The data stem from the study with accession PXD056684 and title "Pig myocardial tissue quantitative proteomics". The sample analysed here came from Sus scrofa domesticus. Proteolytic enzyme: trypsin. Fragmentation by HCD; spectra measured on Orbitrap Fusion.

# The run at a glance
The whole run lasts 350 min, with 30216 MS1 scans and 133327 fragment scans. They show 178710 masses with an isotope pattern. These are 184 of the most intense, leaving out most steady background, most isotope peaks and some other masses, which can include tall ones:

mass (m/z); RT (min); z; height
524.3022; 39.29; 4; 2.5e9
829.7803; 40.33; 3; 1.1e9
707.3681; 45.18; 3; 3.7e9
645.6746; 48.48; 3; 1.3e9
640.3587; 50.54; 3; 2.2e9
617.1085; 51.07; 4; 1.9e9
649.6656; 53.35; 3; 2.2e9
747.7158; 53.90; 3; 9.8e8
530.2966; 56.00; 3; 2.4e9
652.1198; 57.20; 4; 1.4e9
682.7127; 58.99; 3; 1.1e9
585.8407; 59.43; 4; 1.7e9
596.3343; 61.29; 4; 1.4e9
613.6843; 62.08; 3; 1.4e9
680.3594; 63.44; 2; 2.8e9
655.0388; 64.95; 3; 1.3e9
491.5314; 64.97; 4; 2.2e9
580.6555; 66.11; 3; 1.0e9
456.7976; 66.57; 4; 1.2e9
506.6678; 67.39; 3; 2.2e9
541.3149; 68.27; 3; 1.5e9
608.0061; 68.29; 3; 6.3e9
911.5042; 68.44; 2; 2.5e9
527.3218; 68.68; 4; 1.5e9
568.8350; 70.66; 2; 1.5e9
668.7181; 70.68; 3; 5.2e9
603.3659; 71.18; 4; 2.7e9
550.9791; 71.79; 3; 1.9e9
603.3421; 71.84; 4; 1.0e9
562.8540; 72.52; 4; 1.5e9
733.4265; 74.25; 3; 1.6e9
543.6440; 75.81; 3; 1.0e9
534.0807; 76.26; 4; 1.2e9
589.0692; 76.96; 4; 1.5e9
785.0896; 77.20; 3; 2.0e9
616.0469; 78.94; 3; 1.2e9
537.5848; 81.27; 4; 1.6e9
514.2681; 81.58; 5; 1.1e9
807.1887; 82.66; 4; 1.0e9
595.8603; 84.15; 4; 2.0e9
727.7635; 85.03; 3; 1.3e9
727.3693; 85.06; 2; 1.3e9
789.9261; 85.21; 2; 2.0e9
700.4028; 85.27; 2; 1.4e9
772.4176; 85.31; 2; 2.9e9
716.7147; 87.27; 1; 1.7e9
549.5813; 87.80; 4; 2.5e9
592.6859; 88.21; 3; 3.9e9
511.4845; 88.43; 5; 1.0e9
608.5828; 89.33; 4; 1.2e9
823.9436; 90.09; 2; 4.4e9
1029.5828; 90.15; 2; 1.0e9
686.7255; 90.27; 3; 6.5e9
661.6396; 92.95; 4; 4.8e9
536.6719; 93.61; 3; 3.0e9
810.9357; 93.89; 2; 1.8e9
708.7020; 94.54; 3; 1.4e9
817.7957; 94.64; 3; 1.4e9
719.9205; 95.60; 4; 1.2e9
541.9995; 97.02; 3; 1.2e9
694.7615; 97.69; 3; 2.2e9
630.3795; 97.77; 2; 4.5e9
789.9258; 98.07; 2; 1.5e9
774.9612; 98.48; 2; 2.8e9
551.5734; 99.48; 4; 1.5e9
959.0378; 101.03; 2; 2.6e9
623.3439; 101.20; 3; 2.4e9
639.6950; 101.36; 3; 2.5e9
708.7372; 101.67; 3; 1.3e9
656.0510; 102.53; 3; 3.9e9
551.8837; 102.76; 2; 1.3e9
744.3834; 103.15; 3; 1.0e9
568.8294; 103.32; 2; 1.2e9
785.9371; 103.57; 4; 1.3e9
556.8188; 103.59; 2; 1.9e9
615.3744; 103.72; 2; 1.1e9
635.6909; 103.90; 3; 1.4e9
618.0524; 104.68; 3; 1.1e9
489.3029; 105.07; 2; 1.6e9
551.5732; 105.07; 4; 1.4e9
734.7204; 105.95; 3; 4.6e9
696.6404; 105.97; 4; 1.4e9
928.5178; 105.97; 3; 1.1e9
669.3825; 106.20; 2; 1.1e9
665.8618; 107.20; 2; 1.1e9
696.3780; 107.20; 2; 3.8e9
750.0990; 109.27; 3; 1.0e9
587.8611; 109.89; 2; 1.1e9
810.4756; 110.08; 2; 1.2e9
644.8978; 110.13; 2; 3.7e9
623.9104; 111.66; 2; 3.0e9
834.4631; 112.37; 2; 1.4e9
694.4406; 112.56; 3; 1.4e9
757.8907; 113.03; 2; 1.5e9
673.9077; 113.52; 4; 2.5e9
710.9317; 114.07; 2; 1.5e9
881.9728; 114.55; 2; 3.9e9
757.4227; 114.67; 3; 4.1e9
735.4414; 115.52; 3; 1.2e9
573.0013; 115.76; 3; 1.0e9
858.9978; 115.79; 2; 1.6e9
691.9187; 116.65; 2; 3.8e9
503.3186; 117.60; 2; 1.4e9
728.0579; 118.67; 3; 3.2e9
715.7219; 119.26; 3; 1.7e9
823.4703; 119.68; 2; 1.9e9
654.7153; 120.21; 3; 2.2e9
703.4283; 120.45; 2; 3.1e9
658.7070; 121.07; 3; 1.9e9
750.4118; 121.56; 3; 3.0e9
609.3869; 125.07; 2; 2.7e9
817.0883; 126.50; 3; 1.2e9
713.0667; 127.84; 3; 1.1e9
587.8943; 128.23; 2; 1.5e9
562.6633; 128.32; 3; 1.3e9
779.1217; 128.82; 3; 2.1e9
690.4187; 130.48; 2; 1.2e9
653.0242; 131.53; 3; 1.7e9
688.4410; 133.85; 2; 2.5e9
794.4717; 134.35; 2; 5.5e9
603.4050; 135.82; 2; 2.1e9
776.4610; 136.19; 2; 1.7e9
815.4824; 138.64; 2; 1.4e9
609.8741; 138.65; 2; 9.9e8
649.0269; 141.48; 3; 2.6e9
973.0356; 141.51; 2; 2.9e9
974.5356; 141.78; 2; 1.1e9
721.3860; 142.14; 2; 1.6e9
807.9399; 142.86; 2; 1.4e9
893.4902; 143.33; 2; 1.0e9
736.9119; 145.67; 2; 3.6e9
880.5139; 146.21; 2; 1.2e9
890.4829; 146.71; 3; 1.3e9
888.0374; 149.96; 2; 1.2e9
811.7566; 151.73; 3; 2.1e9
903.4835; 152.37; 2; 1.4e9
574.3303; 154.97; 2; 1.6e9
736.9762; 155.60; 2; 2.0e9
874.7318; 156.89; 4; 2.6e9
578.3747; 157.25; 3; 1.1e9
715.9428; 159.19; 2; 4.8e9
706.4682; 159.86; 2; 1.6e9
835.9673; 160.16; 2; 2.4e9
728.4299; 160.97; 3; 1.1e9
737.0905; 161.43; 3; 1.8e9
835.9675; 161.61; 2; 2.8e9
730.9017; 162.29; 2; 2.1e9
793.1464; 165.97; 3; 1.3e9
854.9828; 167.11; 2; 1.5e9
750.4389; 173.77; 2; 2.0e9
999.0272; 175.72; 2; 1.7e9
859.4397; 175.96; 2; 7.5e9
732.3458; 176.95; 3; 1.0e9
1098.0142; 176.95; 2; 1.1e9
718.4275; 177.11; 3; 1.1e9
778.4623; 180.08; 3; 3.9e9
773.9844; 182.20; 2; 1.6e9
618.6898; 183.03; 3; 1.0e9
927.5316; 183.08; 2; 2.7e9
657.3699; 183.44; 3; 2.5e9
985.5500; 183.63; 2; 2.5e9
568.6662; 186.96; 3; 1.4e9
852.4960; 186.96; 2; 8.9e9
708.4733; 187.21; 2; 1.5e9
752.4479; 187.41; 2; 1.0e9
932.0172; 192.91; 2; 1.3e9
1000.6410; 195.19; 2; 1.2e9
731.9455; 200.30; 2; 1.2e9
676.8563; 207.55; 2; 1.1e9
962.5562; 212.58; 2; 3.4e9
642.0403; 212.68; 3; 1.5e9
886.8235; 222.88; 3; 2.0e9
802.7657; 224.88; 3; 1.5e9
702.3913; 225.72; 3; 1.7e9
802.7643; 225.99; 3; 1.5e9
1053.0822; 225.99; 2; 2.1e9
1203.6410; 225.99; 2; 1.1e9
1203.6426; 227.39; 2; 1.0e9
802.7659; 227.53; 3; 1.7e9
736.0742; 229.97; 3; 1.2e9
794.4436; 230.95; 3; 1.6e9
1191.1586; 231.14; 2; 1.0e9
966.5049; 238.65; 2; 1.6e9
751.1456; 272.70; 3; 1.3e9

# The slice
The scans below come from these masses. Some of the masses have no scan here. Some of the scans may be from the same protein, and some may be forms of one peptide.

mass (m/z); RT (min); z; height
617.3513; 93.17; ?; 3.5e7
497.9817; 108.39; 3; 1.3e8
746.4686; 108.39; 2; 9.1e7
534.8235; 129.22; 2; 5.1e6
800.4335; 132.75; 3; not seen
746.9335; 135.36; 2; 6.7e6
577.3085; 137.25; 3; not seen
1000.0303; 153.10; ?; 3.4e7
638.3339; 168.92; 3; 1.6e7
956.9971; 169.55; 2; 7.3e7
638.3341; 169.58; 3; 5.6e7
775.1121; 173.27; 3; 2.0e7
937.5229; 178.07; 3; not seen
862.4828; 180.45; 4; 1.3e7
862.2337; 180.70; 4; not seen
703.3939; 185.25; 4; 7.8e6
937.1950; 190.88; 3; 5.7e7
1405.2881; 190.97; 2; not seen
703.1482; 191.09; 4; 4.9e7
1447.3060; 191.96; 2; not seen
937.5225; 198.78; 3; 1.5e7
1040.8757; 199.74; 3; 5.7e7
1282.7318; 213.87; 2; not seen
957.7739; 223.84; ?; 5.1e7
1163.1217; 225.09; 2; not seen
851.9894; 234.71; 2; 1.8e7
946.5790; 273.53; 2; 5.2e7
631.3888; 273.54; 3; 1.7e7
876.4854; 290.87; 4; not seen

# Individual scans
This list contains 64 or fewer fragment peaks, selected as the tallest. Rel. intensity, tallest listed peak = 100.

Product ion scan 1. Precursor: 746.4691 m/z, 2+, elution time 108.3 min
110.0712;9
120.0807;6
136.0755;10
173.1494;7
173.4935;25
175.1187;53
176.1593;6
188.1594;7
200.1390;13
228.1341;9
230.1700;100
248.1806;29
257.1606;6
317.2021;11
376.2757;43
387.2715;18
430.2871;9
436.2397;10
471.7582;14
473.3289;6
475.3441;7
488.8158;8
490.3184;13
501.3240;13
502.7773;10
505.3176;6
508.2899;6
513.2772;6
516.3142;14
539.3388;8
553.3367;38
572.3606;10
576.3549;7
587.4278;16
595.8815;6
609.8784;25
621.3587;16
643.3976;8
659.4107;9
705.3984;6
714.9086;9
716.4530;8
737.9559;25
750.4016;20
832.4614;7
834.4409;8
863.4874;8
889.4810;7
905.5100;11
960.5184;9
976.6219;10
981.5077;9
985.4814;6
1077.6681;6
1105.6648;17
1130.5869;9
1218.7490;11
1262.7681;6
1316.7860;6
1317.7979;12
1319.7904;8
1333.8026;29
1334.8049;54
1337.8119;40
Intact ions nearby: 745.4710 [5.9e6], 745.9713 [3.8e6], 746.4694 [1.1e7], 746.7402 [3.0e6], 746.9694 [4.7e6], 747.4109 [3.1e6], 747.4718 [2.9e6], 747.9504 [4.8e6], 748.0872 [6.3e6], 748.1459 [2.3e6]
Peptide call: (+229.16)-K(+229.16)LFEELVR
Est. probability: 99%
Protein: Multifunctional fusion protein (PKM, A0A8D0Y5R0)
Matched peaks: 175.1187: y(1)+ | 387.2715: y(3)+ | 516.3142: y(4)+ | 905.5100: y(7)+ | 587.4278: b(1)+ | 976.6219: b(4)+ | 488.8158: b(4)++ | 1105.6648: b(5)+ | 553.3367: b(5)++ | 1218.7490: b(6)+ | 609.8784: b(6)++ | 659.4107: b(7)++ | 257.1606: y(2)-NH3+ | 1077.6681: a(5)+ | 737.9559: parent-NH3++ | 120.0807: F immonium | 230.1700: cleaved tag

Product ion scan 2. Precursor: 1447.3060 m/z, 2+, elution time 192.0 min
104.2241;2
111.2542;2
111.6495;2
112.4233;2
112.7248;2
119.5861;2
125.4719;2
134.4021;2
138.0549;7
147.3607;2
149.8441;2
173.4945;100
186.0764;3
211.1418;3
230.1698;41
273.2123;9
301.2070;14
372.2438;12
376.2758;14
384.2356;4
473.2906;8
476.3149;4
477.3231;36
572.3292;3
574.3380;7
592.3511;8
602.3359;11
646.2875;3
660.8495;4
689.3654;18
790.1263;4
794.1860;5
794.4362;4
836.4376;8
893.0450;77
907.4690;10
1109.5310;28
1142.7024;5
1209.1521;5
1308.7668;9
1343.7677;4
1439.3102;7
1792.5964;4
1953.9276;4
Peptide call: (+229.16)-AATESFASDPILYRPVAVALDTK(+229.16)
Est. probability: 99%
Protein: Multifunctional fusion protein (PKM, A0A8D0Y5R0)
Matched peaks: 376.2758: y(1)+ | 477.3231: y(2)+ | 592.3511: y(3)+ | 1142.7024: y(9)+ | 893.0450: y(14)++ | 301.2070: b(1)+ | 372.2438: b(2)+ | 473.2906: b(3)+ | 602.3359: b(4)+ | 689.3654: b(5)+ | 836.4376: b(6)+ | 907.4690: b(7)+ | 1109.5310: b(9)+ | 1209.1521: b(21)++ | 574.3380: y(3)-H2O+ | 273.2123: a(1)+ | 211.1418: int. PI | 230.1698: cleaved tag

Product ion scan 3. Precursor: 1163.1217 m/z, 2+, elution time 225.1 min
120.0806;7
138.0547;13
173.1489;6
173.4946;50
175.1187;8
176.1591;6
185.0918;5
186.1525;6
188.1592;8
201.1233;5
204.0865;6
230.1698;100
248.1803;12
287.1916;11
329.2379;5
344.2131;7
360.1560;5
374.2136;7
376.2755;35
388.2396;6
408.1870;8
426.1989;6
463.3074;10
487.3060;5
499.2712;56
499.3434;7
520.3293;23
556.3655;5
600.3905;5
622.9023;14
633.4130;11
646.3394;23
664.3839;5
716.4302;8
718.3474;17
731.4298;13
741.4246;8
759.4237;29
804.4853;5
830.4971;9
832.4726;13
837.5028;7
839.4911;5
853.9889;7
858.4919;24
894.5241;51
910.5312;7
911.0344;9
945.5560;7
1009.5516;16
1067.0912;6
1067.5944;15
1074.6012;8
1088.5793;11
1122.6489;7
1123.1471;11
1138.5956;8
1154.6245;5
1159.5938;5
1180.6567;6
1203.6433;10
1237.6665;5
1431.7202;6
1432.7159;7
Peptide call: (+229.16)-GPDFLVTEVEN(+0.98)GGFLGSK(+229.16)
Est. probability: 99%
Protein: Multifunctional fusion protein (PKM, A0A8D0Y5R0)
Matched peaks: 376.2755: y(1)+ | 463.3074: y(2)+ | 520.3293: y(3)+ | 633.4130: y(4)+ | 837.5028: y(6)+ | 894.5241: y(7)+ | 1009.5516: y(8)+ | 1138.5956: y(9)+ | 1237.6665: y(10)+ | 287.1916: b(1)+ | 499.2712: b(3)+ | 646.3394: b(4)+ | 759.4237: b(5)+ | 858.4919: b(6)+ | 1088.5793: b(8)+ | 1431.7202: b(11)+ | 731.4298: a(5)+ | 830.4971: a(6)+ | 201.1233: int. VT | 360.1560: int. PDF | 120.0806: F immonium | 230.1698: cleaved tag | 1432.7159: b(11)+ isotope

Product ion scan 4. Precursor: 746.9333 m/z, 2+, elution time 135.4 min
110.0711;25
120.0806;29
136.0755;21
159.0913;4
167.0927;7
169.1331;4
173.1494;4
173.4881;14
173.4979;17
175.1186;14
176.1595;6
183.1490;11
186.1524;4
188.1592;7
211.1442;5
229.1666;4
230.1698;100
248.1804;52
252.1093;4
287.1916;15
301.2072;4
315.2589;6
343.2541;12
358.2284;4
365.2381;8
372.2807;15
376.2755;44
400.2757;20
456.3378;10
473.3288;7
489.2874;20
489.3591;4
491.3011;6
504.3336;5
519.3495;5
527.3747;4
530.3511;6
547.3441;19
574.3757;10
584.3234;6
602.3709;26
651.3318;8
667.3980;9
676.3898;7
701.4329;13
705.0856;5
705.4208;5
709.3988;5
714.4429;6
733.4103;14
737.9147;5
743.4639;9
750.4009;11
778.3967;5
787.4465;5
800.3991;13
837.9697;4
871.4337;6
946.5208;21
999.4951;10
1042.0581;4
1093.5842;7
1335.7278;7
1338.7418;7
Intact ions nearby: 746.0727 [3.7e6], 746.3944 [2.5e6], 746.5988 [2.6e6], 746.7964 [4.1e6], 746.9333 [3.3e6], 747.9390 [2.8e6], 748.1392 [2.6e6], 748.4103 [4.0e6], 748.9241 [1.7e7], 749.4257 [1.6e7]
Peptide call: (+229.16)-GIFPVVC(+57.02)K(+229.16)D
Est. probability: 99%
Protein: Multifunctional fusion protein (PKM, A0A8D0Y5R0)
Matched peaks: 491.3011: y(2)+ | 651.3318: y(3)+ | 750.4009: y(4)+ | 946.5208: y(6)+ | 1093.5842: y(7)+ | 287.1916: b(1)+ | 400.2757: b(2)+ | 547.3441: b(3)+ | 743.4639: b(5)+ | 372.2807: a(2)+ | 519.3495: a(3)+ | 120.0806: F immonium | 230.1698: cleaved tag

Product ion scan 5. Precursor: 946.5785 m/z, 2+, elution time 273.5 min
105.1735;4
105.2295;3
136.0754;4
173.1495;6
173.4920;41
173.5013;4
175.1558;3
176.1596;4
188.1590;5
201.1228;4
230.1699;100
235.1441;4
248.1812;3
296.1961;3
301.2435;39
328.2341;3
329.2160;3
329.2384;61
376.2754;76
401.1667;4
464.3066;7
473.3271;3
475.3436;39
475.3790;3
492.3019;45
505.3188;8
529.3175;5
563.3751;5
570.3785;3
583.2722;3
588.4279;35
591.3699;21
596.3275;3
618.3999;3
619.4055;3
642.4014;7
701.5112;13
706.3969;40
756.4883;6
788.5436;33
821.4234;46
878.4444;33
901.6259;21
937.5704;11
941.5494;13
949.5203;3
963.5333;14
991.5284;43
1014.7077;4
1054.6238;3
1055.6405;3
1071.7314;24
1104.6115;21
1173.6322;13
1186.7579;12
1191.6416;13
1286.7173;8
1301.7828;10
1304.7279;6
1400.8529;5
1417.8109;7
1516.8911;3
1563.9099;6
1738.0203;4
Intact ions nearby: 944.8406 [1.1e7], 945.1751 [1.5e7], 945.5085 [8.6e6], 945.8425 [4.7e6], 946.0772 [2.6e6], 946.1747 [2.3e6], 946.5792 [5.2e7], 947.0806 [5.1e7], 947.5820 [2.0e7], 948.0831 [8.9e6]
Peptide call: (+229.16)-VYVDDGLISLLVK(+229.16)
Est. probability: 99%
Protein: Multifunctional fusion protein (PKM, A0A8D0Y5R0)
Matched peaks: 376.2754: y(1)+ | 475.3436: y(2)+ | 588.4279: y(3)+ | 701.5112: y(4)+ | 788.5436: y(5)+ | 901.6259: y(6)+ | 1014.7077: y(7)+ | 1071.7314: y(8)+ | 1186.7579: y(9)+ | 1301.7828: y(10)+ | 1400.8529: y(11)+ | 1563.9099: y(12)+ | 329.2384: b(1)+ | 492.3019: b(2)+ | 591.3699: b(3)+ | 706.3969: b(4)+ | 821.4234: b(5)+ | 878.4444: b(6)+ | 991.5284: b(7)+ | 1104.6115: b(8)+ | 1191.6416: b(9)+ | 1304.7279: b(10)+ | 1417.8109: b(11)+ | 1516.8911: b(12)+ | 1173.6322: b(9)-H2O+ | 1286.7173: b(10)-H2O+ | 301.2435: a(1)+ | 464.3066: a(2)+ | 563.3751: a(3)+ | 963.5333: a(7)+ | 937.5704: parent-H2O++ | 201.1228: int. IS | 401.1667: int. DDGL | 136.0754: Y immonium | 230.1699: cleaved tag

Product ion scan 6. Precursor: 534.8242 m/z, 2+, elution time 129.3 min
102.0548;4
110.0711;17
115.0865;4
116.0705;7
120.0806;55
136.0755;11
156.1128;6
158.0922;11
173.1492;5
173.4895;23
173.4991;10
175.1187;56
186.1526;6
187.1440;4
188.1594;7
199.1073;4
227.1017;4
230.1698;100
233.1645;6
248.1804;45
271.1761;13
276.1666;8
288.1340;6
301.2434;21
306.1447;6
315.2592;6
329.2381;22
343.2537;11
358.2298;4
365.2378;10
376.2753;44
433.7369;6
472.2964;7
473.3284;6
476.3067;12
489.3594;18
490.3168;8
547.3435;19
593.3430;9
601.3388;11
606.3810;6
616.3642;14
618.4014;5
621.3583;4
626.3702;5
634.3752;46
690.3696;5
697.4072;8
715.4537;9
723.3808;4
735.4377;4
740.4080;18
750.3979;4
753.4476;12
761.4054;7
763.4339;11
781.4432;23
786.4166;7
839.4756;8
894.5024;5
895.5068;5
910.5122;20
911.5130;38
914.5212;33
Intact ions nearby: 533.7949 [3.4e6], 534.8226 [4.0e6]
Peptide call: (+229.16)-VFASFIR
Est. probability: 99%
Protein: Multifunctional fusion protein (PKM, A0A8D0Y5R0)
Matched peaks: 175.1187: y(1)+ | 593.3430: y(5)+ | 740.4080: y(6)+ | 329.2381: b(1)+ | 476.3067: b(2)+ | 547.3435: b(3)+ | 634.3752: b(4)+ | 781.4432: b(5)+ | 158.0922: y(1)-NH3+ | 271.1761: y(2)-NH3+ | 723.3808: y(6)-NH3+ | 616.3642: b(4)-H2O+ | 763.4339: b(5)-H2O+ | 301.2434: a(1)+ | 606.3810: a(4)+ | 753.4476: a(5)+ | 288.1340: int. FAS-H2O | 306.1447: int. FAS | 120.0806: F immonium | 230.1698: cleaved tag

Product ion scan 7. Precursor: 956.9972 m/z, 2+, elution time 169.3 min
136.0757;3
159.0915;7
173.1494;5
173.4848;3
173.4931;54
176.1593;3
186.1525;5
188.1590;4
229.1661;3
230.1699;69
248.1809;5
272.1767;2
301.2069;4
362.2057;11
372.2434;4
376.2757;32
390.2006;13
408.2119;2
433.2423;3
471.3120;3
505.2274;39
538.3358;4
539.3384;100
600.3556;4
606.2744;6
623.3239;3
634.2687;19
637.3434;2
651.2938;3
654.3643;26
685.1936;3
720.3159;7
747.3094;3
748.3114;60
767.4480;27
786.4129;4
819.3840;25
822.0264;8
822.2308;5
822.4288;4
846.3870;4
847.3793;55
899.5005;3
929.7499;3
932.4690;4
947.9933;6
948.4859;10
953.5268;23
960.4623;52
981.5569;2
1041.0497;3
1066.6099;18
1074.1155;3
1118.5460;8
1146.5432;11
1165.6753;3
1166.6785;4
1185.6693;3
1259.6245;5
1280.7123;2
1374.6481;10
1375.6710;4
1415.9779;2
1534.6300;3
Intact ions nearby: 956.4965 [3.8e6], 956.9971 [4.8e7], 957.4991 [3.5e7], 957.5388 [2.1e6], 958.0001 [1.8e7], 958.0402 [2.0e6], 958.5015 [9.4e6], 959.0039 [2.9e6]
Peptide call: (+229.16)-C(+57.02)DENVLWLDYK(+229.16)
Est. probability: 99%
Protein: Multifunctional fusion protein (PKM, A0A8D0Y5R0)
Matched peaks: 376.2757: y(1)+ | 539.3384: y(2)+ | 654.3643: y(3)+ | 767.4480: y(4)+ | 953.5268: y(5)+ | 1066.6099: y(6)+ | 1165.6753: y(7)+ | 390.2006: b(1)+ | 505.2274: b(2)+ | 634.2687: b(3)+ | 748.3114: b(4)+ | 847.3793: b(5)+ | 960.4623: b(6)+ | 1146.5432: b(7)+ | 1259.6245: b(8)+ | 1374.6481: b(9)+ | 637.3434: y(3)-NH3+ | 362.2057: a(1)+ | 606.2744: a(3)+ | 720.3159: a(4)+ | 819.3840: a(5)+ | 932.4690: a(6)+ | 1118.5460: a(7)+ | 947.9933: parent-H2O++ | 948.4859: parent-NH3++ | 136.0757: Y immonium | 159.0915: W immonium | 230.1699: cleaved tag | 1166.6785: y(7)+ isotope

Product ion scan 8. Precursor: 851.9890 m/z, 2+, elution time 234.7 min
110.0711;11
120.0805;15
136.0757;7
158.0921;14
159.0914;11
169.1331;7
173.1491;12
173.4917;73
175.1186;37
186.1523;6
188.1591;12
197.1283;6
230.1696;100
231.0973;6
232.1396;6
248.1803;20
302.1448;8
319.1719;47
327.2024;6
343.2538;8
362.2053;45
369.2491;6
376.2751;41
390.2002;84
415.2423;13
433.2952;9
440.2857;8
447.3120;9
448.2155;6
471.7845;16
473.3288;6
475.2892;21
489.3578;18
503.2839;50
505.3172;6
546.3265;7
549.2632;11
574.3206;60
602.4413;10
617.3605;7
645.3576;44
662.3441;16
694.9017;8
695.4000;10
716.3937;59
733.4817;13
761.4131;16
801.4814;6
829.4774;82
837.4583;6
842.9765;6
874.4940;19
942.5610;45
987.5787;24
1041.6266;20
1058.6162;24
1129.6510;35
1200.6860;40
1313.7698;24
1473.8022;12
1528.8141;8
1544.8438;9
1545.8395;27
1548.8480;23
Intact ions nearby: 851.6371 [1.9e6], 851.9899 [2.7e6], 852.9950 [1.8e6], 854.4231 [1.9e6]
Peptide call: (+229.16)-C(+57.02)LAAALIVLTESGR
Est. probability: 99%
Protein: Multifunctional fusion protein (PKM, A0A8D0Y5R0)
Matched peaks: 175.1186: y(1)+ | 232.1396: y(2)+ | 319.1719: y(3)+ | 448.2155: y(4)+ | 549.2632: y(5)+ | 662.3441: y(6)+ | 761.4131: y(7)+ | 874.4940: y(8)+ | 987.5787: y(9)+ | 1058.6162: y(10)+ | 1129.6510: y(11)+ | 1200.6860: y(12)+ | 1313.7698: y(13)+ | 390.2002: b(1)+ | 503.2839: b(2)+ | 574.3206: b(3)+ | 645.3576: b(4)+ | 716.3937: b(5)+ | 829.4774: b(6)+ | 942.5610: b(7)+ | 1041.6266: b(8)+ | 158.0921: y(1)-NH3+ | 302.1448: y(3)-NH3+ | 362.2053: a(1)+ | 475.2892: a(2)+ | 546.3265: a(3)+ | 617.3605: a(4)+ | 801.4814: a(6)+ | 842.9765: parent-H2O++ | 231.0973: int. TE | 327.2024: int. LAAA | 369.2491: int. AALI | 230.1696: cleaved tag

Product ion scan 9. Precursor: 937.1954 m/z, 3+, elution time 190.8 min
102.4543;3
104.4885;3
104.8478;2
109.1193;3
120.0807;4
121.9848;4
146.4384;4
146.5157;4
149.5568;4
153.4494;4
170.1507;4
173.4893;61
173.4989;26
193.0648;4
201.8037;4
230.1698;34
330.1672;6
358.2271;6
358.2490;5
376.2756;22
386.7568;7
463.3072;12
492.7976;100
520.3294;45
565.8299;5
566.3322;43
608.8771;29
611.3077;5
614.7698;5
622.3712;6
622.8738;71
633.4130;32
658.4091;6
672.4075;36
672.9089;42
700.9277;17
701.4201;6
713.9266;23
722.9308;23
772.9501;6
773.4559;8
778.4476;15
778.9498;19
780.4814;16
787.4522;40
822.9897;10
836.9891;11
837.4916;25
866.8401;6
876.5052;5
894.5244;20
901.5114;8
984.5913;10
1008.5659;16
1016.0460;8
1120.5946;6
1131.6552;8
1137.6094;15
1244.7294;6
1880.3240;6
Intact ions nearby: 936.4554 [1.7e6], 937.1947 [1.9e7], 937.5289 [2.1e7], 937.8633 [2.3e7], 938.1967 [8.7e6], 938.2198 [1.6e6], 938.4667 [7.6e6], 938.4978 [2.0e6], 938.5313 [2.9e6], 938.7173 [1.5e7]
Relative to scan 3, this peptide measures about 484.34 Da heavier. Shared peaks include scan 3's y(1)+, y(2)+, y(3)+, y(4)+ and y(7)+.
Peptide call: (+229.16)-QK(+229.16)GPDFLVTEVENGGFLGSK(+229.16)
Est. probability: 99%
Protein: Multifunctional fusion protein (PKM, A0A8D0Y5R0)
Matched peaks: 376.2756: y(1)+ | 463.3072: y(2)+ | 520.3294: y(3)+ | 633.4130: y(4)+ | 780.4814: y(5)+ | 894.5244: y(7)+ | 1008.5659: y(8)+ | 1137.6094: y(9)+ | 358.2271: b(1)+ | 358.2490: b(2)++ | 386.7568: b(3)++ | 984.5913: b(5)+ | 492.7976: b(5)++ | 1131.6552: b(6)+ | 566.3322: b(6)++ | 1244.7294: b(7)+ | 622.8738: b(7)++ | 672.4075: b(8)++ | 722.9308: b(9)++ | 787.4522: b(10)++ | 836.9891: b(11)++ | 901.5114: b(12)++ | 876.5052: y(7)-H2O+ | 713.9266: b(9)-H2O++ | 778.4476: b(10)-H2O++ | 330.1672: int. VTE | 120.0807: F immonium | 230.1698: cleaved tag | 672.9089: b(8)++ isotope | 778.9498: b(10)-H2O++ isotope

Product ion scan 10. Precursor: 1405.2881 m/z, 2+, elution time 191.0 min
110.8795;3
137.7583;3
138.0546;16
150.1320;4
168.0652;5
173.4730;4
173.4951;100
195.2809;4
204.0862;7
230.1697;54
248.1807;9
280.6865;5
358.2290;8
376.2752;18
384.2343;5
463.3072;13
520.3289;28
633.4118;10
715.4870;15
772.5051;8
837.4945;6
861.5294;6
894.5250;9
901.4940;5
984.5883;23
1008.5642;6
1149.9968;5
The same neutral mass as scan 9, at another charge and at about the same time. Recurring here: that scan's b(1)+, b(5)+, y(1)+, y(2)+, y(3)+, y(4)+, y(7)+ and y(8)+.
Peptide call: (+229.16)-QK(+229.16)GPDFLVTEVENGGFLGSK(+229.16)
Est. probability: 99%
Protein: Multifunctional fusion protein (PKM, A0A8D0Y5R0)
Matched peaks: 376.2752: y(1)+ | 463.3072: y(2)+ | 520.3289: y(3)+ | 633.4118: y(4)+ | 837.4945: y(6)+ | 894.5250: y(7)+ | 1008.5642: y(8)+ | 358.2290: b(1)+ | 715.4870: b(2)+ | 772.5051: b(3)+ | 984.5883: b(5)+ | 230.1697: cleaved tag

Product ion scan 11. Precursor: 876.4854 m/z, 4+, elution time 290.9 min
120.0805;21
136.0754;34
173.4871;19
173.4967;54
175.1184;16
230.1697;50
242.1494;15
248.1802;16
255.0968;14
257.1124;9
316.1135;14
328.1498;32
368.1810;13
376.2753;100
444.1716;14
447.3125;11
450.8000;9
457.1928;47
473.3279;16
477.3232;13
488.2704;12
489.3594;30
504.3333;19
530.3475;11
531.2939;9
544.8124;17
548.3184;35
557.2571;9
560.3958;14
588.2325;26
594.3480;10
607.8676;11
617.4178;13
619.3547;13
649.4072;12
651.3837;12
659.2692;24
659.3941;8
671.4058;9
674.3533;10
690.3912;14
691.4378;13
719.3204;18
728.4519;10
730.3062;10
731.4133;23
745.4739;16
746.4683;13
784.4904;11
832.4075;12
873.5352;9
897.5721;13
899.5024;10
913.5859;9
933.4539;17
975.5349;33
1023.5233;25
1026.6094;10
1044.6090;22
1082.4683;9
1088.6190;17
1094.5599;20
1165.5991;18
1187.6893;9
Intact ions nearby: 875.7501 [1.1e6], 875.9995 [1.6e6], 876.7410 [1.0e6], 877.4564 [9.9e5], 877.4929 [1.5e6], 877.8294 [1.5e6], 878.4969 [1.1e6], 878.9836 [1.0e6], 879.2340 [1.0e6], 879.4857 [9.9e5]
Peptide call: (+229.16)-TAELSPFIVFIAPTDQGAQTEALQQLQK(+229.16)
Est. probability: 90%
Protein: 55 kDa erythrocyte membrane protein (MPP1, A0A5G2R7M5)
Matched peaks: 376.2753: y(1)+ | 504.3333: y(2)+ | 617.4178: y(3)+ | 745.4739: y(4)+ | 873.5352: y(5)+ | 531.2939: b(3)+ | 731.4133: b(5)+ | 975.5349: b(7)+ | 1088.6190: b(8)+ | 1187.6893: b(9)+ | 728.4519: y(4)-NH3+ | 120.0805: F immonium | 230.1697: cleaved tag
Likely co-fragmented peptide: (+229.16)-SDLEMQYETLQEELMALK(+229.16) (3+), giving 489.3594: y(2)+ | 560.3958: y(3)+ | 674.3533: b(4)+ | 691.4378: y(4)+ | 933.4539: b(6)+

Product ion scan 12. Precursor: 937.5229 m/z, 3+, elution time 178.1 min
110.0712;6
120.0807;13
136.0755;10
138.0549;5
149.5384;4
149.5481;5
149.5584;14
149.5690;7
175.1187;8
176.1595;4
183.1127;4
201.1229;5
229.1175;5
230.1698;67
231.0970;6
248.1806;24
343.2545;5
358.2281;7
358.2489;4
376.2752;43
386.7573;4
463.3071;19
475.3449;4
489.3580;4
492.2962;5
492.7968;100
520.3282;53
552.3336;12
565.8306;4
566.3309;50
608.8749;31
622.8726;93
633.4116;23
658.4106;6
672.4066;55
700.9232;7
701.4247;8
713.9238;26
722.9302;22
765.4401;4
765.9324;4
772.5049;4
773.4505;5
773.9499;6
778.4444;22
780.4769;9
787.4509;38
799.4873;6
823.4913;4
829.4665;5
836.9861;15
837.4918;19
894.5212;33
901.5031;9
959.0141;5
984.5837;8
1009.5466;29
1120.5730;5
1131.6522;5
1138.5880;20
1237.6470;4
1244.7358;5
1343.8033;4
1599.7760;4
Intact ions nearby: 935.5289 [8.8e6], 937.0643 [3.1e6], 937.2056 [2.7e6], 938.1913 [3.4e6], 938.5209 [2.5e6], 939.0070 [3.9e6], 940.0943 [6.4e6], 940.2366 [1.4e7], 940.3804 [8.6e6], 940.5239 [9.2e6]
Relative to scan 9, this peptide measures about 0.98 Da heavier. The peaks in common include scan 9's b(11)++, b(12)++, y(1)+, y(2)+, y(3)+, y(4)+, y(5)+ and y(7)+. Shifted by that mass: scan 9's y(8)+ to 1009.5466, y(9)+ to 1138.5880.
Peptide call: (+229.16)-QK(+229.16)GPDFLVTEVEN(+0.98)GGFLGSK(+229.16)
Est. probability: 99%
Protein: Multifunctional fusion protein (PKM, A0A8D0Y5R0)
Matched peaks: 376.2752: y(1)+ | 463.3071: y(2)+ | 520.3282: y(3)+ | 633.4116: y(4)+ | 780.4769: y(5)+ | 894.5212: y(7)+ | 1009.5466: y(8)+ | 1138.5880: y(9)+ | 358.2281: b(1)+ | 358.2489: b(2)++ | 772.5049: b(3)+ | 386.7573: b(3)++ | 984.5837: b(5)+ | 492.7968: b(5)++ | 1131.6522: b(6)+ | 566.3309: b(6)++ | 1244.7358: b(7)+ | 622.8726: b(7)++ | 1343.8033: b(8)+ | 672.4066: b(8)++ | 722.9302: b(9)++ | 787.4509: b(10)++ | 836.9861: b(11)++ | 901.5031: b(12)++ | 959.0141: b(13)++ | 1120.5730: y(9)-H2O+ | 713.9238: b(9)-H2O++ | 778.4444: b(10)-H2O++ | 183.1127: int. VT-H2O | 201.1229: int. VT | 229.1175: int. EV | 231.0970: int. TE | 120.0807: F immonium | 230.1698: cleaved tag | 837.4918: b(11)++ isotope

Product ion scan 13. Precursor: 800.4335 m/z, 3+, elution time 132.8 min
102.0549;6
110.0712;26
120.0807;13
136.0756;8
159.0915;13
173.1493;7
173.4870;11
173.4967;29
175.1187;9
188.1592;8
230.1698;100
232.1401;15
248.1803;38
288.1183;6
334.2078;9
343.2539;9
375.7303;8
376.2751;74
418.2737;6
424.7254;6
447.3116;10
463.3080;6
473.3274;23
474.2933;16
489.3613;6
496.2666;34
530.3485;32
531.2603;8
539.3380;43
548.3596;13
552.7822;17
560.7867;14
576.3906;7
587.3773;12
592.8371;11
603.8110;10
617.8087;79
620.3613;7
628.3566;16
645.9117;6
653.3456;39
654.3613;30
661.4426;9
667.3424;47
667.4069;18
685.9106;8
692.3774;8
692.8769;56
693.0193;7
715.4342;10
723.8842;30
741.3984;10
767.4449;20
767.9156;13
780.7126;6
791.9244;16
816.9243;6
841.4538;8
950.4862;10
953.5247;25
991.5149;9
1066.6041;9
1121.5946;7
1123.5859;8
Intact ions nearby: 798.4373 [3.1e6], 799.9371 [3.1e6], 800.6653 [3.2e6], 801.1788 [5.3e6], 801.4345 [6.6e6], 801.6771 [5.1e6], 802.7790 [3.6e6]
Relative to scan 7, the neutral mass is about 486.30 Da heavier. Shared peaks include that scan's y(1)+, y(2)+, y(3)+, y(4)+, y(5)+ and y(6)+.
Peptide call: (+229.16)-EK(+229.16)C(+57.02)DENVLWLDYK(+229.16)
Est. probability: 99%
Protein: Multifunctional fusion protein (PKM, A0A8D0Y5R0)
Matched peaks: 376.2751: y(1)+ | 539.3380: y(2)+ | 654.3613: y(3)+ | 767.4449: y(4)+ | 953.5247: y(5)+ | 1066.6041: y(6)+ | 496.2666: b(4)++ | 560.7867: b(5)++ | 617.8087: b(6)++ | 667.3424: b(7)++ | 723.8842: b(8)++ | 816.9243: b(9)++ | 102.0549: E immonium | 136.0756: Y immonium | 159.0915: W immonium | 230.1698: cleaved tag

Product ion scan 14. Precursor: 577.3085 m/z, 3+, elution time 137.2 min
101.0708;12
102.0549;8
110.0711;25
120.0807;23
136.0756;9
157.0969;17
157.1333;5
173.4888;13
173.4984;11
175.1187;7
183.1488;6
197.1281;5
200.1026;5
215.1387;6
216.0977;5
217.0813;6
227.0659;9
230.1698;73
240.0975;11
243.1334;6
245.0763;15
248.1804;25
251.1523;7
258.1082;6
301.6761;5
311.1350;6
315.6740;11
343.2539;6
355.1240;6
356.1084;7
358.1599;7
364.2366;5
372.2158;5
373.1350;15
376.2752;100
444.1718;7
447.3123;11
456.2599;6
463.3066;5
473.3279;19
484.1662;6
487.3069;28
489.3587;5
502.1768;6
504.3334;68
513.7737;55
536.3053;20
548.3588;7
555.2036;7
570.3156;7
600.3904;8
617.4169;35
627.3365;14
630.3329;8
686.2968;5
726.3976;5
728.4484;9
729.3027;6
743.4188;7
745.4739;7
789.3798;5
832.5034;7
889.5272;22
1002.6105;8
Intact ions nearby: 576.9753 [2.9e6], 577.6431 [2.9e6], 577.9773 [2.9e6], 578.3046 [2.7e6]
Peptide call: (+229.16)-EGASANGPAGAGAGLAAR isolated at M+3
Est. probability: 40%
Protein: Serine/threonine-protein phosphatase 2A 56 kDa regulatory subunit (A0A8D1YL70), if the peptide is right
Matched peaks: 175.1187: y(1)+ | 487.3069: y(5)+ | 743.4188: y(9)+ | 372.2158: y(9)++ | 456.2599: y(11)++ | 726.3976: y(9)-NH3+ | 627.3365: b(5)-H2O+ | 570.3156: parent-H2O+++ | 102.0549: E immonium | 230.1698: cleaved tag

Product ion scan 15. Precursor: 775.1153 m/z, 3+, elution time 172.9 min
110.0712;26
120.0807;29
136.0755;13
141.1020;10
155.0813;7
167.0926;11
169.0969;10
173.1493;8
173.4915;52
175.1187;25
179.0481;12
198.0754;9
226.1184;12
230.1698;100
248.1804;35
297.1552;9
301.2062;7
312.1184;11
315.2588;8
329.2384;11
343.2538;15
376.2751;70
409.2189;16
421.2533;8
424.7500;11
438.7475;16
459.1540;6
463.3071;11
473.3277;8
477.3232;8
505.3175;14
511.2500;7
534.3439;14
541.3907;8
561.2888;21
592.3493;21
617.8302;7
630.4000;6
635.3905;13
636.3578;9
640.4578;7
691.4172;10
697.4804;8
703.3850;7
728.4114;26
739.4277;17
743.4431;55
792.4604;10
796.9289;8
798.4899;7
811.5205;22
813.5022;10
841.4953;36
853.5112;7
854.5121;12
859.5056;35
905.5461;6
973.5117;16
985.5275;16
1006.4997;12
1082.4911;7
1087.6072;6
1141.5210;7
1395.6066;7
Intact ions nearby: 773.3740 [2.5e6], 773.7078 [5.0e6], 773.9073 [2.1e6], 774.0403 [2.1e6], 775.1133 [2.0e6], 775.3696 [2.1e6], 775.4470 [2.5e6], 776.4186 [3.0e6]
Peptide call: (+229.16)-K(+100.02)GVNLPGAAVDLPAVSEK(+229.16)
Est. probability: 40%
Protein: Multifunctional fusion protein (PKM, A0A8D0Y5R0), if the peptide is right
Matched peaks: 376.2751: y(1)+ | 505.3175: y(2)+ | 592.3493: y(3)+ | 691.4172: y(4)+ | 859.5056: y(6)+ | 1087.6072: y(8)+ | 728.4114: b(4)+ | 841.4953: b(5)+ | 421.2533: b(5)++ | 813.5022: a(5)+ | 226.1184: int. PGA | 297.1552: int. PGAA | 511.2500: int. PGAAVD | 230.1698: cleaved tag

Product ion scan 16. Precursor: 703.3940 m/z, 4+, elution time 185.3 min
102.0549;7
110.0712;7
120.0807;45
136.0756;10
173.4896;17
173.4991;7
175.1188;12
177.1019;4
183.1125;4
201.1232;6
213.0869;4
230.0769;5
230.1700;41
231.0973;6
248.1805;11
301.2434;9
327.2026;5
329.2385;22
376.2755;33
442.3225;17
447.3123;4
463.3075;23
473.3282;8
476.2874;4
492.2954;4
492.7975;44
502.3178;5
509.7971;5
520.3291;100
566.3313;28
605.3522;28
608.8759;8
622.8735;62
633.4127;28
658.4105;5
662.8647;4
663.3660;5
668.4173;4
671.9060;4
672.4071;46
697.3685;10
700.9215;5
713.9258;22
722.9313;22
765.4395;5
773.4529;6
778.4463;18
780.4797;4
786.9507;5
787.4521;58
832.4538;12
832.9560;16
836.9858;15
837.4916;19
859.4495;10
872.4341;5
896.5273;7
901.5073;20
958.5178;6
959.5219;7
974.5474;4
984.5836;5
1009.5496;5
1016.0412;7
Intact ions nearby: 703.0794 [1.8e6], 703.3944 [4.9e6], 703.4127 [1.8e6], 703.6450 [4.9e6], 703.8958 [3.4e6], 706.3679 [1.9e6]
The same neutral mass as scan 12, at another charge, but 7 min later. The peaks in common include that scan's b(11)++, b(12)++, y(1)+, y(2)+, y(3)+, y(4)+, y(5)+ and y(8)+.
Peptide call: (+229.16)-QK(+229.16)GPDFLVTEVEN(+0.98)GGFLGSK(+229.16)
Est. probability: 90%
Protein: Multifunctional fusion protein (PKM, A0A8D0Y5R0)
Matched peaks: 376.2755: y(1)+ | 463.3075: y(2)+ | 520.3291: y(3)+ | 633.4127: y(4)+ | 780.4797: y(5)+ | 1009.5496: y(8)+ | 984.5836: b(5)+ | 492.7975: b(5)++ | 566.3313: b(6)++ | 622.8735: b(7)++ | 672.4071: b(8)++ | 722.9313: b(9)++ | 787.4521: b(10)++ | 836.9858: b(11)++ | 901.5073: b(12)++ | 1016.0412: b(15)++ | 502.3178: y(3)-H2O+ | 713.9258: b(9)-H2O++ | 778.4463: b(10)-H2O++ | 183.1125: int. VT-H2O | 201.1232: int. VT | 213.0869: int. PD | 230.0769: int. N(+0.98)GG | 231.0973: int. TE | 102.0549: E immonium | 120.0807: F immonium | 230.1700: cleaved tag | 837.4916: b(11)++ isotope

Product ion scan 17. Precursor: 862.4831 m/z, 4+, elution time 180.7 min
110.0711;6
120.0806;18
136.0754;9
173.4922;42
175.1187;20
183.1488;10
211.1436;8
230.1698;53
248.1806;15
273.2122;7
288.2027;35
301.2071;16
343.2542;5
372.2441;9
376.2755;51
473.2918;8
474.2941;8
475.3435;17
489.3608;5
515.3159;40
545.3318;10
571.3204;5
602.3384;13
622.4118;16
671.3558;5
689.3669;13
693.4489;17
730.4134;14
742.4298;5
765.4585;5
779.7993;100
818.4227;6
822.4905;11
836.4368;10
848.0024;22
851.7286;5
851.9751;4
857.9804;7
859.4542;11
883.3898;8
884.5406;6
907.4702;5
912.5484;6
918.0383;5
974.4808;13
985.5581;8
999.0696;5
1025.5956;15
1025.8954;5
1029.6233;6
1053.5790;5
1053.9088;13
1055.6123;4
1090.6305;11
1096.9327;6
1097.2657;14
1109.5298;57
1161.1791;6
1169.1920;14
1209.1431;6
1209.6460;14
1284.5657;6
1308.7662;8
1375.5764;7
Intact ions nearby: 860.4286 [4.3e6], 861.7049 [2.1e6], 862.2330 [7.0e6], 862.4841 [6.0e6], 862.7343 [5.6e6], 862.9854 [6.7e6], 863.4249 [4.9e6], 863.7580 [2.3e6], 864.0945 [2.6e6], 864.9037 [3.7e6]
Peptide call: (+229.16)-AATESFASDPILYRPVAVALDTK(+229.16)GPEIR isolated at M+1
Est. probability: 90%
Protein: Multifunctional fusion protein (PKM, A0A8D0Y5R0)
Matched peaks: 175.1187: y(1)+ | 288.2027: y(2)+ | 571.3204: y(5)+ | 1029.6233: y(7)+ | 515.3159: y(7)++ | 848.0024: y(14)++ | 1169.1920: y(19)++ | 779.7993: y(19)+++ | 301.2071: b(1)+ | 372.2441: b(2)+ | 473.2918: b(3)+ | 602.3384: b(4)+ | 689.3669: b(5)+ | 836.4368: b(6)+ | 907.4702: b(7)+ | 1109.5298: b(9)+ | 1209.1431: b(21)++ | 1053.5790: b(26)+++ | 999.0696: y(16)-NH3++ | 1055.6123: y(17)-NH3++ | 671.3558: b(5)-H2O+ | 818.4227: b(6)-H2O+ | 273.2122: a(1)+ | 857.9804: parent-NH3++++ | 183.1488: int. PI-CO | 211.1436: int. PI | 120.0806: F immonium | 136.0754: Y immonium | 230.1698: cleaved tag | 1053.9088: b(26)+++ isotope | 1209.6460: b(21)++ isotope

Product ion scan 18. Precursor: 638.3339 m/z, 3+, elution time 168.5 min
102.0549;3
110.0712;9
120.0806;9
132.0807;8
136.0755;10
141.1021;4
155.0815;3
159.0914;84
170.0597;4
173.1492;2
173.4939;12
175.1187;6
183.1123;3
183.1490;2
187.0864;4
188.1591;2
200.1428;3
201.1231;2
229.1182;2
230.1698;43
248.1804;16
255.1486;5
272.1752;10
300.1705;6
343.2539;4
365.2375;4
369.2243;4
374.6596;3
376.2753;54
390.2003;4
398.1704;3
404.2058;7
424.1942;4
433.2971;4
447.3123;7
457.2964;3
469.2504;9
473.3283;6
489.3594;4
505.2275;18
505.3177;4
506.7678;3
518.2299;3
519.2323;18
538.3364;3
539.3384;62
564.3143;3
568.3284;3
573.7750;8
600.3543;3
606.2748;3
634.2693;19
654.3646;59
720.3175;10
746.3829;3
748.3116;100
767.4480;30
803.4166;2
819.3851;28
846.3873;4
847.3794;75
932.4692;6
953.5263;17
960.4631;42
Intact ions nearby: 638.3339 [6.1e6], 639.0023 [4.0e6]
The same neutral mass as scan 7, in a different charge state. Shared peaks include that scan's b(4)+, b(5)+, b(6)+, y(1)+, y(2)+, y(3)+, y(4)+ and y(5)+.
Peptide call: (+229.16)-C(+57.02)DENVLWLDYK(+229.16)
Est. probability: 99%
Protein: Multifunctional fusion protein (PKM, A0A8D0Y5R0)
Matched peaks: 376.2753: y(1)+ | 539.3384: y(2)+ | 654.3646: y(3)+ | 767.4480: y(4)+ | 953.5263: y(5)+ | 390.2003: b(1)+ | 505.2275: b(2)+ | 634.2693: b(3)+ | 748.3116: b(4)+ | 847.3794: b(5)+ | 960.4631: b(6)+ | 606.2748: a(3)+ | 720.3175: a(4)+ | 819.3851: a(5)+ | 932.4692: a(6)+ | 201.1231: int. LD-CO | 229.1182: int. LD | 272.1752: int. LW-CO | 300.1705: int. LW | 102.0549: E immonium | 136.0755: Y immonium | 159.0914: W immonium | 230.1698: cleaved tag

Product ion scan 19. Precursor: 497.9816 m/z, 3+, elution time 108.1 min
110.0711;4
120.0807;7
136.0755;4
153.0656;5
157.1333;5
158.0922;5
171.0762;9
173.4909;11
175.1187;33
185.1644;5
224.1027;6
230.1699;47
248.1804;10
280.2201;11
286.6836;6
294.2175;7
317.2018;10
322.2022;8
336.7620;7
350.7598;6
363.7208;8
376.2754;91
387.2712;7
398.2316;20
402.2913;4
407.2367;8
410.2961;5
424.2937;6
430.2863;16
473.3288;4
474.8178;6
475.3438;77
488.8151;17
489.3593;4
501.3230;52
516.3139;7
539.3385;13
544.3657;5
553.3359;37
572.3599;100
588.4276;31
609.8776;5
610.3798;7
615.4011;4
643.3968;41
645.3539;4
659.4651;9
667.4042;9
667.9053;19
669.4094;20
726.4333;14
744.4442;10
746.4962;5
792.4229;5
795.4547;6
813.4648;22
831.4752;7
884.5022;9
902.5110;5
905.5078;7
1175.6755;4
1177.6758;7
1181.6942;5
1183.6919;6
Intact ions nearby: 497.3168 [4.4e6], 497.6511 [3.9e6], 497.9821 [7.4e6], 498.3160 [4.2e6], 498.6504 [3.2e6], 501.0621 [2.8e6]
Same neutral mass as scan 1, in a different charge state and at about the same time. Shared peaks include that scan's b(4)++, b(5)++, b(6)++, y(1)+, y(3)+, y(4)+ and y(7)+.
Peptide call: (+229.16)-K(+229.16)LFEELVR
Est. probability: 99%
Protein: Multifunctional fusion protein (PKM, A0A8D0Y5R0)
Matched peaks: 175.1187: y(1)+ | 387.2712: y(3)+ | 516.3139: y(4)+ | 645.3539: y(5)+ | 792.4229: y(6)+ | 905.5078: y(7)+ | 294.2175: b(1)++ | 350.7598: b(2)++ | 424.2937: b(3)++ | 488.8151: b(4)++ | 553.3359: b(5)++ | 609.8776: b(6)++ | 158.0922: y(1)-NH3+ | 120.0807: F immonium | 230.1699: cleaved tag | 610.3798: b(6)++ isotope
Likely co-fragmented peptide: (+229.16)-SIAAATSALVK(+229.16) (3+), giving 376.2754: y(1)+ | 430.2863: b(2)+ | 475.3438: y(2)+ | 501.3230: b(3)+ | 572.3599: b(4)+ | 588.4276: y(3)+ | 643.3968: b(5)+ | 659.4651: y(4)+ | 744.4442: b(6)+ | 746.4962: y(5)+ | 831.4752: b(7)+ | 902.5110: b(8)+

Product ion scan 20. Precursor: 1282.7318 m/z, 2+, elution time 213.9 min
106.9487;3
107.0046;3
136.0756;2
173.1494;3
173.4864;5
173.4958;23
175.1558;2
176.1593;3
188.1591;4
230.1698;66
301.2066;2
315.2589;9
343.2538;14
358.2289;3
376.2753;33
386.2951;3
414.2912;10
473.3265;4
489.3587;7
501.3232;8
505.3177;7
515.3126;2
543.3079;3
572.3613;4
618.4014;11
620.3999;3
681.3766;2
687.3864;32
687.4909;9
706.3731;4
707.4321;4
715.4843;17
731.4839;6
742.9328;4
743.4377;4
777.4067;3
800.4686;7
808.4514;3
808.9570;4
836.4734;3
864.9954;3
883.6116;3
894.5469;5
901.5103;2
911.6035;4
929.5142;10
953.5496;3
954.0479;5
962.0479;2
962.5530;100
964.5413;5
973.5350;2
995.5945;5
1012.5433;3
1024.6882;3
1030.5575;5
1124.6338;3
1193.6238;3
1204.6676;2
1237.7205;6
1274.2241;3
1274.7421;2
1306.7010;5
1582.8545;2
Peptide call: (+229.16)-AGK(+229.16)PVIC(+57.02)ATQMLESMIK(+229.16)
Est. probability: 99%
Protein: Multifunctional fusion protein (PKM, A0A8D0Y5R0)
Matched peaks: 376.2753: y(1)+ | 489.3587: y(2)+ | 620.3999: y(3)+ | 707.4321: y(4)+ | 836.4734: y(5)+ | 301.2066: b(1)+ | 358.2289: b(2)+ | 715.4843: b(3)+ | 911.6035: b(5)+ | 1024.6882: b(6)+ | 742.9328: b(10)++ | 808.4514: b(11)++ | 864.9954: b(12)++ | 929.5142: b(13)++ | 687.4909: a(3)+ | 883.6116: a(5)+ | 1274.2241: parent-NH3++ | 230.1698: cleaved tag | 743.4377: b(10)++ isotope | 808.9570: b(11)++ isotope

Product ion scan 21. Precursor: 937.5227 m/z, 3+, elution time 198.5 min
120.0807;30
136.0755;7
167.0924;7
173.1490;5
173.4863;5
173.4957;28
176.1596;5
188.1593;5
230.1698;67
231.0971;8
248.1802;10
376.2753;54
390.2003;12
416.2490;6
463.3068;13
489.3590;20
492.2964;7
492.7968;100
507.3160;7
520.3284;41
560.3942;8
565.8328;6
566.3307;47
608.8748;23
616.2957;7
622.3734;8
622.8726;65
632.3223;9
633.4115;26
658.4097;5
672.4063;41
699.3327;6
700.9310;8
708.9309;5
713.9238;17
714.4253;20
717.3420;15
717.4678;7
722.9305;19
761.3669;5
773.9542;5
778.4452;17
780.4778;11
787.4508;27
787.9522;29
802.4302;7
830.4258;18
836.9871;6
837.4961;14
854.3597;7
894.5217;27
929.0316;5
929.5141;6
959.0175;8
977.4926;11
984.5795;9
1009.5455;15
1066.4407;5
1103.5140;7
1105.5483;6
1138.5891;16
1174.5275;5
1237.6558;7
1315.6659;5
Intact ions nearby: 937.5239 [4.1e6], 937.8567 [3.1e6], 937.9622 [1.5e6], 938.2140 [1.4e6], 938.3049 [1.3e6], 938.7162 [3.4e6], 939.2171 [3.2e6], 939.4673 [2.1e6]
The same precursor as scan 12, but 20 min later. The peaks in common include scan 12's y(1)+, y(2)+, y(3)+, y(4)+, y(5)+, y(7)+, y(8)+ and y(9)+.
Peptide call: (+229.16)-QK(+229.16)GPDFLVTEVEN(+0.98)GGFLGSK(+229.16)
Est. probability: 99%
Protein: Multifunctional fusion protein (PKM, A0A8D0Y5R0)
Matched peaks: 376.2753: y(1)+ | 463.3068: y(2)+ | 520.3284: y(3)+ | 633.4115: y(4)+ | 780.4778: y(5)+ | 837.4961: y(6)+ | 894.5217: y(7)+ | 1009.5455: y(8)+ | 1138.5891: y(9)+ | 1237.6558: y(10)+ | 984.5795: b(5)+ | 492.7968: b(5)++ | 566.3307: b(6)++ | 622.8726: b(7)++ | 672.4063: b(8)++ | 722.9305: b(9)++ | 787.4508: b(10)++ | 836.9871: b(11)++ | 959.0175: b(13)++ | 713.9238: b(9)-H2O++ | 778.4452: b(10)-H2O++ | 231.0971: int. TE | 120.0807: F immonium | 230.1698: cleaved tag | 714.4253: b(9)-H2O++ isotope | 787.9522: b(10)++ isotope

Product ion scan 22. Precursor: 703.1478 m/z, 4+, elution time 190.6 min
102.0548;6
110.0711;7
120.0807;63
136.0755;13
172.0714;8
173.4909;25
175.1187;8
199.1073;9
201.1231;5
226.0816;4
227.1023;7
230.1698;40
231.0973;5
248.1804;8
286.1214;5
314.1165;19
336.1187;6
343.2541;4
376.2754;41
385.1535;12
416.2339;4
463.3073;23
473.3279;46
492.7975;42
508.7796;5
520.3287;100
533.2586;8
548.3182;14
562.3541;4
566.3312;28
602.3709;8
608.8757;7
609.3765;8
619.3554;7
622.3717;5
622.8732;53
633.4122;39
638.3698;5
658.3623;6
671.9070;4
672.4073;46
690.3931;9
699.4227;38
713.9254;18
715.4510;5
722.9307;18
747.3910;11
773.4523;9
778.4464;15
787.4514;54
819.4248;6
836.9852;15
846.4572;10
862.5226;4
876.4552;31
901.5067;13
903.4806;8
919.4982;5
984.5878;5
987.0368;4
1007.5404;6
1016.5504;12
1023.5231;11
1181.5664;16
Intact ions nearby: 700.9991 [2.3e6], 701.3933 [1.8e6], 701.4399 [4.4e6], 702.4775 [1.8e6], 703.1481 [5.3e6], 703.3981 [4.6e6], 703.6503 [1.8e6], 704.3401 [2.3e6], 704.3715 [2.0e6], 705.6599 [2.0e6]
Same neutral mass as scan 10, at another charge and at about the same time. The peaks in common include that scan's b(5)+, y(1)+, y(2)+, y(3)+ and y(4)+.
Peptide call: (+229.16)-QK(+229.16)GPDFLVTEVENGGFLGSK(+229.16)
Est. probability: 99%
Protein: Multifunctional fusion protein (PKM, A0A8D0Y5R0)
Matched peaks: 376.2754: y(1)+ | 463.3073: y(2)+ | 520.3287: y(3)+ | 633.4122: y(4)+ | 984.5878: b(5)+ | 492.7975: b(5)++ | 566.3312: b(6)++ | 622.8732: b(7)++ | 672.4073: b(8)++ | 722.9307: b(9)++ | 787.4514: b(10)++ | 836.9852: b(11)++ | 901.5067: b(12)++ | 987.0368: b(14)++ | 713.9254: b(9)-H2O++ | 778.4464: b(10)-H2O++ | 172.0714: int. NG | 201.1231: int. VT | 231.0973: int. TE | 102.0548: E immonium | 120.0807: F immonium | 230.1698: cleaved tag

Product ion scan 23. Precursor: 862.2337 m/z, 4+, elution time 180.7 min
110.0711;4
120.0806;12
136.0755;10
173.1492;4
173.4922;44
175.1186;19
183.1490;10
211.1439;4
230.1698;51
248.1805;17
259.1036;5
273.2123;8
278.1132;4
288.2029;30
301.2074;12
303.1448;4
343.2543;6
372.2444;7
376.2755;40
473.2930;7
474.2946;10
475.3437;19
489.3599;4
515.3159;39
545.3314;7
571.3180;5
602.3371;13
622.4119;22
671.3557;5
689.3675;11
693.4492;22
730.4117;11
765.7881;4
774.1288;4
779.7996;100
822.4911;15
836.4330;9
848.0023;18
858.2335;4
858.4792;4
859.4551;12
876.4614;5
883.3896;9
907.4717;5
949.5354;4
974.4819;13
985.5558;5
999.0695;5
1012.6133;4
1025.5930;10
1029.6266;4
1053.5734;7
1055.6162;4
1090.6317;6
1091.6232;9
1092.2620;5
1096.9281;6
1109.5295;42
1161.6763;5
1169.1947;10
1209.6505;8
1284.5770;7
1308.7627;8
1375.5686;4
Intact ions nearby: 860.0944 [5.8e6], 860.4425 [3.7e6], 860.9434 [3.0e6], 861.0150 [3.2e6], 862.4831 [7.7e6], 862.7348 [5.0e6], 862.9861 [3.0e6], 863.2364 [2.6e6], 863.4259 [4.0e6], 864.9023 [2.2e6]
Compared with scan 2, the neutral mass is about 552.31 Da heavier. Shared peaks include scan 2's b(1)+, b(2)+, b(3)+, b(4)+, b(5)+, b(6)+, b(7)+ and b(9)+. Moved by the same mass, divided by the ion's charge: scan 2's y(2)+ to 1029.6266 (y(7)+ here), y(14)++ to 1169.1947 (y(19)++ here).
Peptide call: (+229.16)-AATESFASDPILYRPVAVALDTK(+229.16)GPEIR
Est. probability: 90%
Protein: Multifunctional fusion protein (PKM, A0A8D0Y5R0)
Matched peaks: 175.1186: y(1)+ | 288.2029: y(2)+ | 571.3180: y(5)+ | 1029.6266: y(7)+ | 515.3159: y(7)++ | 848.0023: y(14)++ | 1169.1947: y(19)++ | 779.7996: y(19)+++ | 301.2074: b(1)+ | 372.2444: b(2)+ | 473.2930: b(3)+ | 602.3371: b(4)+ | 689.3675: b(5)+ | 836.4330: b(6)+ | 907.4717: b(7)+ | 1109.5295: b(9)+ | 876.4614: b(14)++ | 1053.5734: b(26)+++ | 999.0695: y(16)-NH3++ | 1055.6162: y(17)-NH3++ | 671.3557: b(5)-H2O+ | 273.2123: a(1)+ | 183.1490: int. PI-CO | 211.1439: int. PI | 120.0806: F immonium | 136.0755: Y immonium | 230.1698: cleaved tag

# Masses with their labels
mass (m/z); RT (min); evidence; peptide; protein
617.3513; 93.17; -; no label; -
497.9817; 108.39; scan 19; (+229.16)-K(+229.16)LFEELVR; PKM
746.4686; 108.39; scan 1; (+229.16)-K(+229.16)LFEELVR; PKM
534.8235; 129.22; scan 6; (+229.16)-VFASFIR; PKM
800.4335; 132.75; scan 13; (+229.16)-EK(+229.16)C(+57.02)DENVLWLDYK(+229.16); PKM
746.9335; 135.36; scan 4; (+229.16)-GIFPVVC(+57.02)K(+229.16)D; PKM
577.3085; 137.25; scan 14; (+229.16)-EGASANGPAGAGAGLAAR isolated at M+3 (only a guess); Serine/threonine-protein phosphatase 2A 56 kDa regulatory subunit (A0A8D1YL70), if the peptide is right
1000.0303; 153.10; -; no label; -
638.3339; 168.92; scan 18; (+229.16)-C(+57.02)DENVLWLDYK(+229.16); PKM
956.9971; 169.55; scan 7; (+229.16)-C(+57.02)DENVLWLDYK(+229.16); PKM
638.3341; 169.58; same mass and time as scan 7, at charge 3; (+229.16)-C(+57.02)DENVLWLDYK(+229.16); PKM
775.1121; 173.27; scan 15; (+229.16)-K(+100.02)GVNLPGAAVDLPAVSEK(+229.16) (only a guess); PKM, if the peptide is right
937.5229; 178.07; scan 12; (+229.16)-QK(+229.16)GPDFLVTEVEN(+0.98)GGFLGSK(+229.16); PKM
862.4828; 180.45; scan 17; (+229.16)-AATESFASDPILYRPVAVALDTK(+229.16)GPEIR isolated at M+1; PKM
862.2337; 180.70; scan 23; (+229.16)-AATESFASDPILYRPVAVALDTK(+229.16)GPEIR; PKM
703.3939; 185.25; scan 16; (+229.16)-QK(+229.16)GPDFLVTEVEN(+0.98)GGFLGSK(+229.16); PKM
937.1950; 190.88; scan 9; (+229.16)-QK(+229.16)GPDFLVTEVENGGFLGSK(+229.16); PKM
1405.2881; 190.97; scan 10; (+229.16)-QK(+229.16)GPDFLVTEVENGGFLGSK(+229.16); PKM
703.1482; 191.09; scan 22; (+229.16)-QK(+229.16)GPDFLVTEVENGGFLGSK(+229.16); PKM
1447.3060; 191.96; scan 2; (+229.16)-AATESFASDPILYRPVAVALDTK(+229.16); PKM
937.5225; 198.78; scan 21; (+229.16)-QK(+229.16)GPDFLVTEVEN(+0.98)GGFLGSK(+229.16); PKM
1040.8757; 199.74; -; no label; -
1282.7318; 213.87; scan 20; (+229.16)-AGK(+229.16)PVIC(+57.02)ATQMLESMIK(+229.16); PKM
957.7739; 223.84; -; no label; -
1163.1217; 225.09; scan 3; (+229.16)-GPDFLVTEVEN(+0.98)GGFLGSK(+229.16); PKM
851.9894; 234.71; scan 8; (+229.16)-C(+57.02)LAAALIVLTESGR; PKM
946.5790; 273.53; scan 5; (+229.16)-VYVDDGLISLLVK(+229.16); PKM
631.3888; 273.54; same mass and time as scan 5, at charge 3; (+229.16)-VYVDDGLISLLVK(+229.16); PKM
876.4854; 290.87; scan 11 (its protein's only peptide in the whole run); (+229.16)-TAELSPFIVFIAPTDQGAQTEALQQLQK(+229.16); MPP1 (rests on one peptide)

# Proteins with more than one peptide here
- Scans 1, 2, 3, 4, 5, 6, 7, 8, 9, 10, 12, 13, 16, 17, 18, 19, 20, 21, 22 and 23: 12 peptides of Multifunctional fusion protein (PKM, A0A8D0Y5R0). These scans cover residues 699-726, 756-768, 780-812, 846-852, 926-942, 999-1006, 1029-1042 and 1074-1082 of its 1137 residues. Scan 15 may belong here too.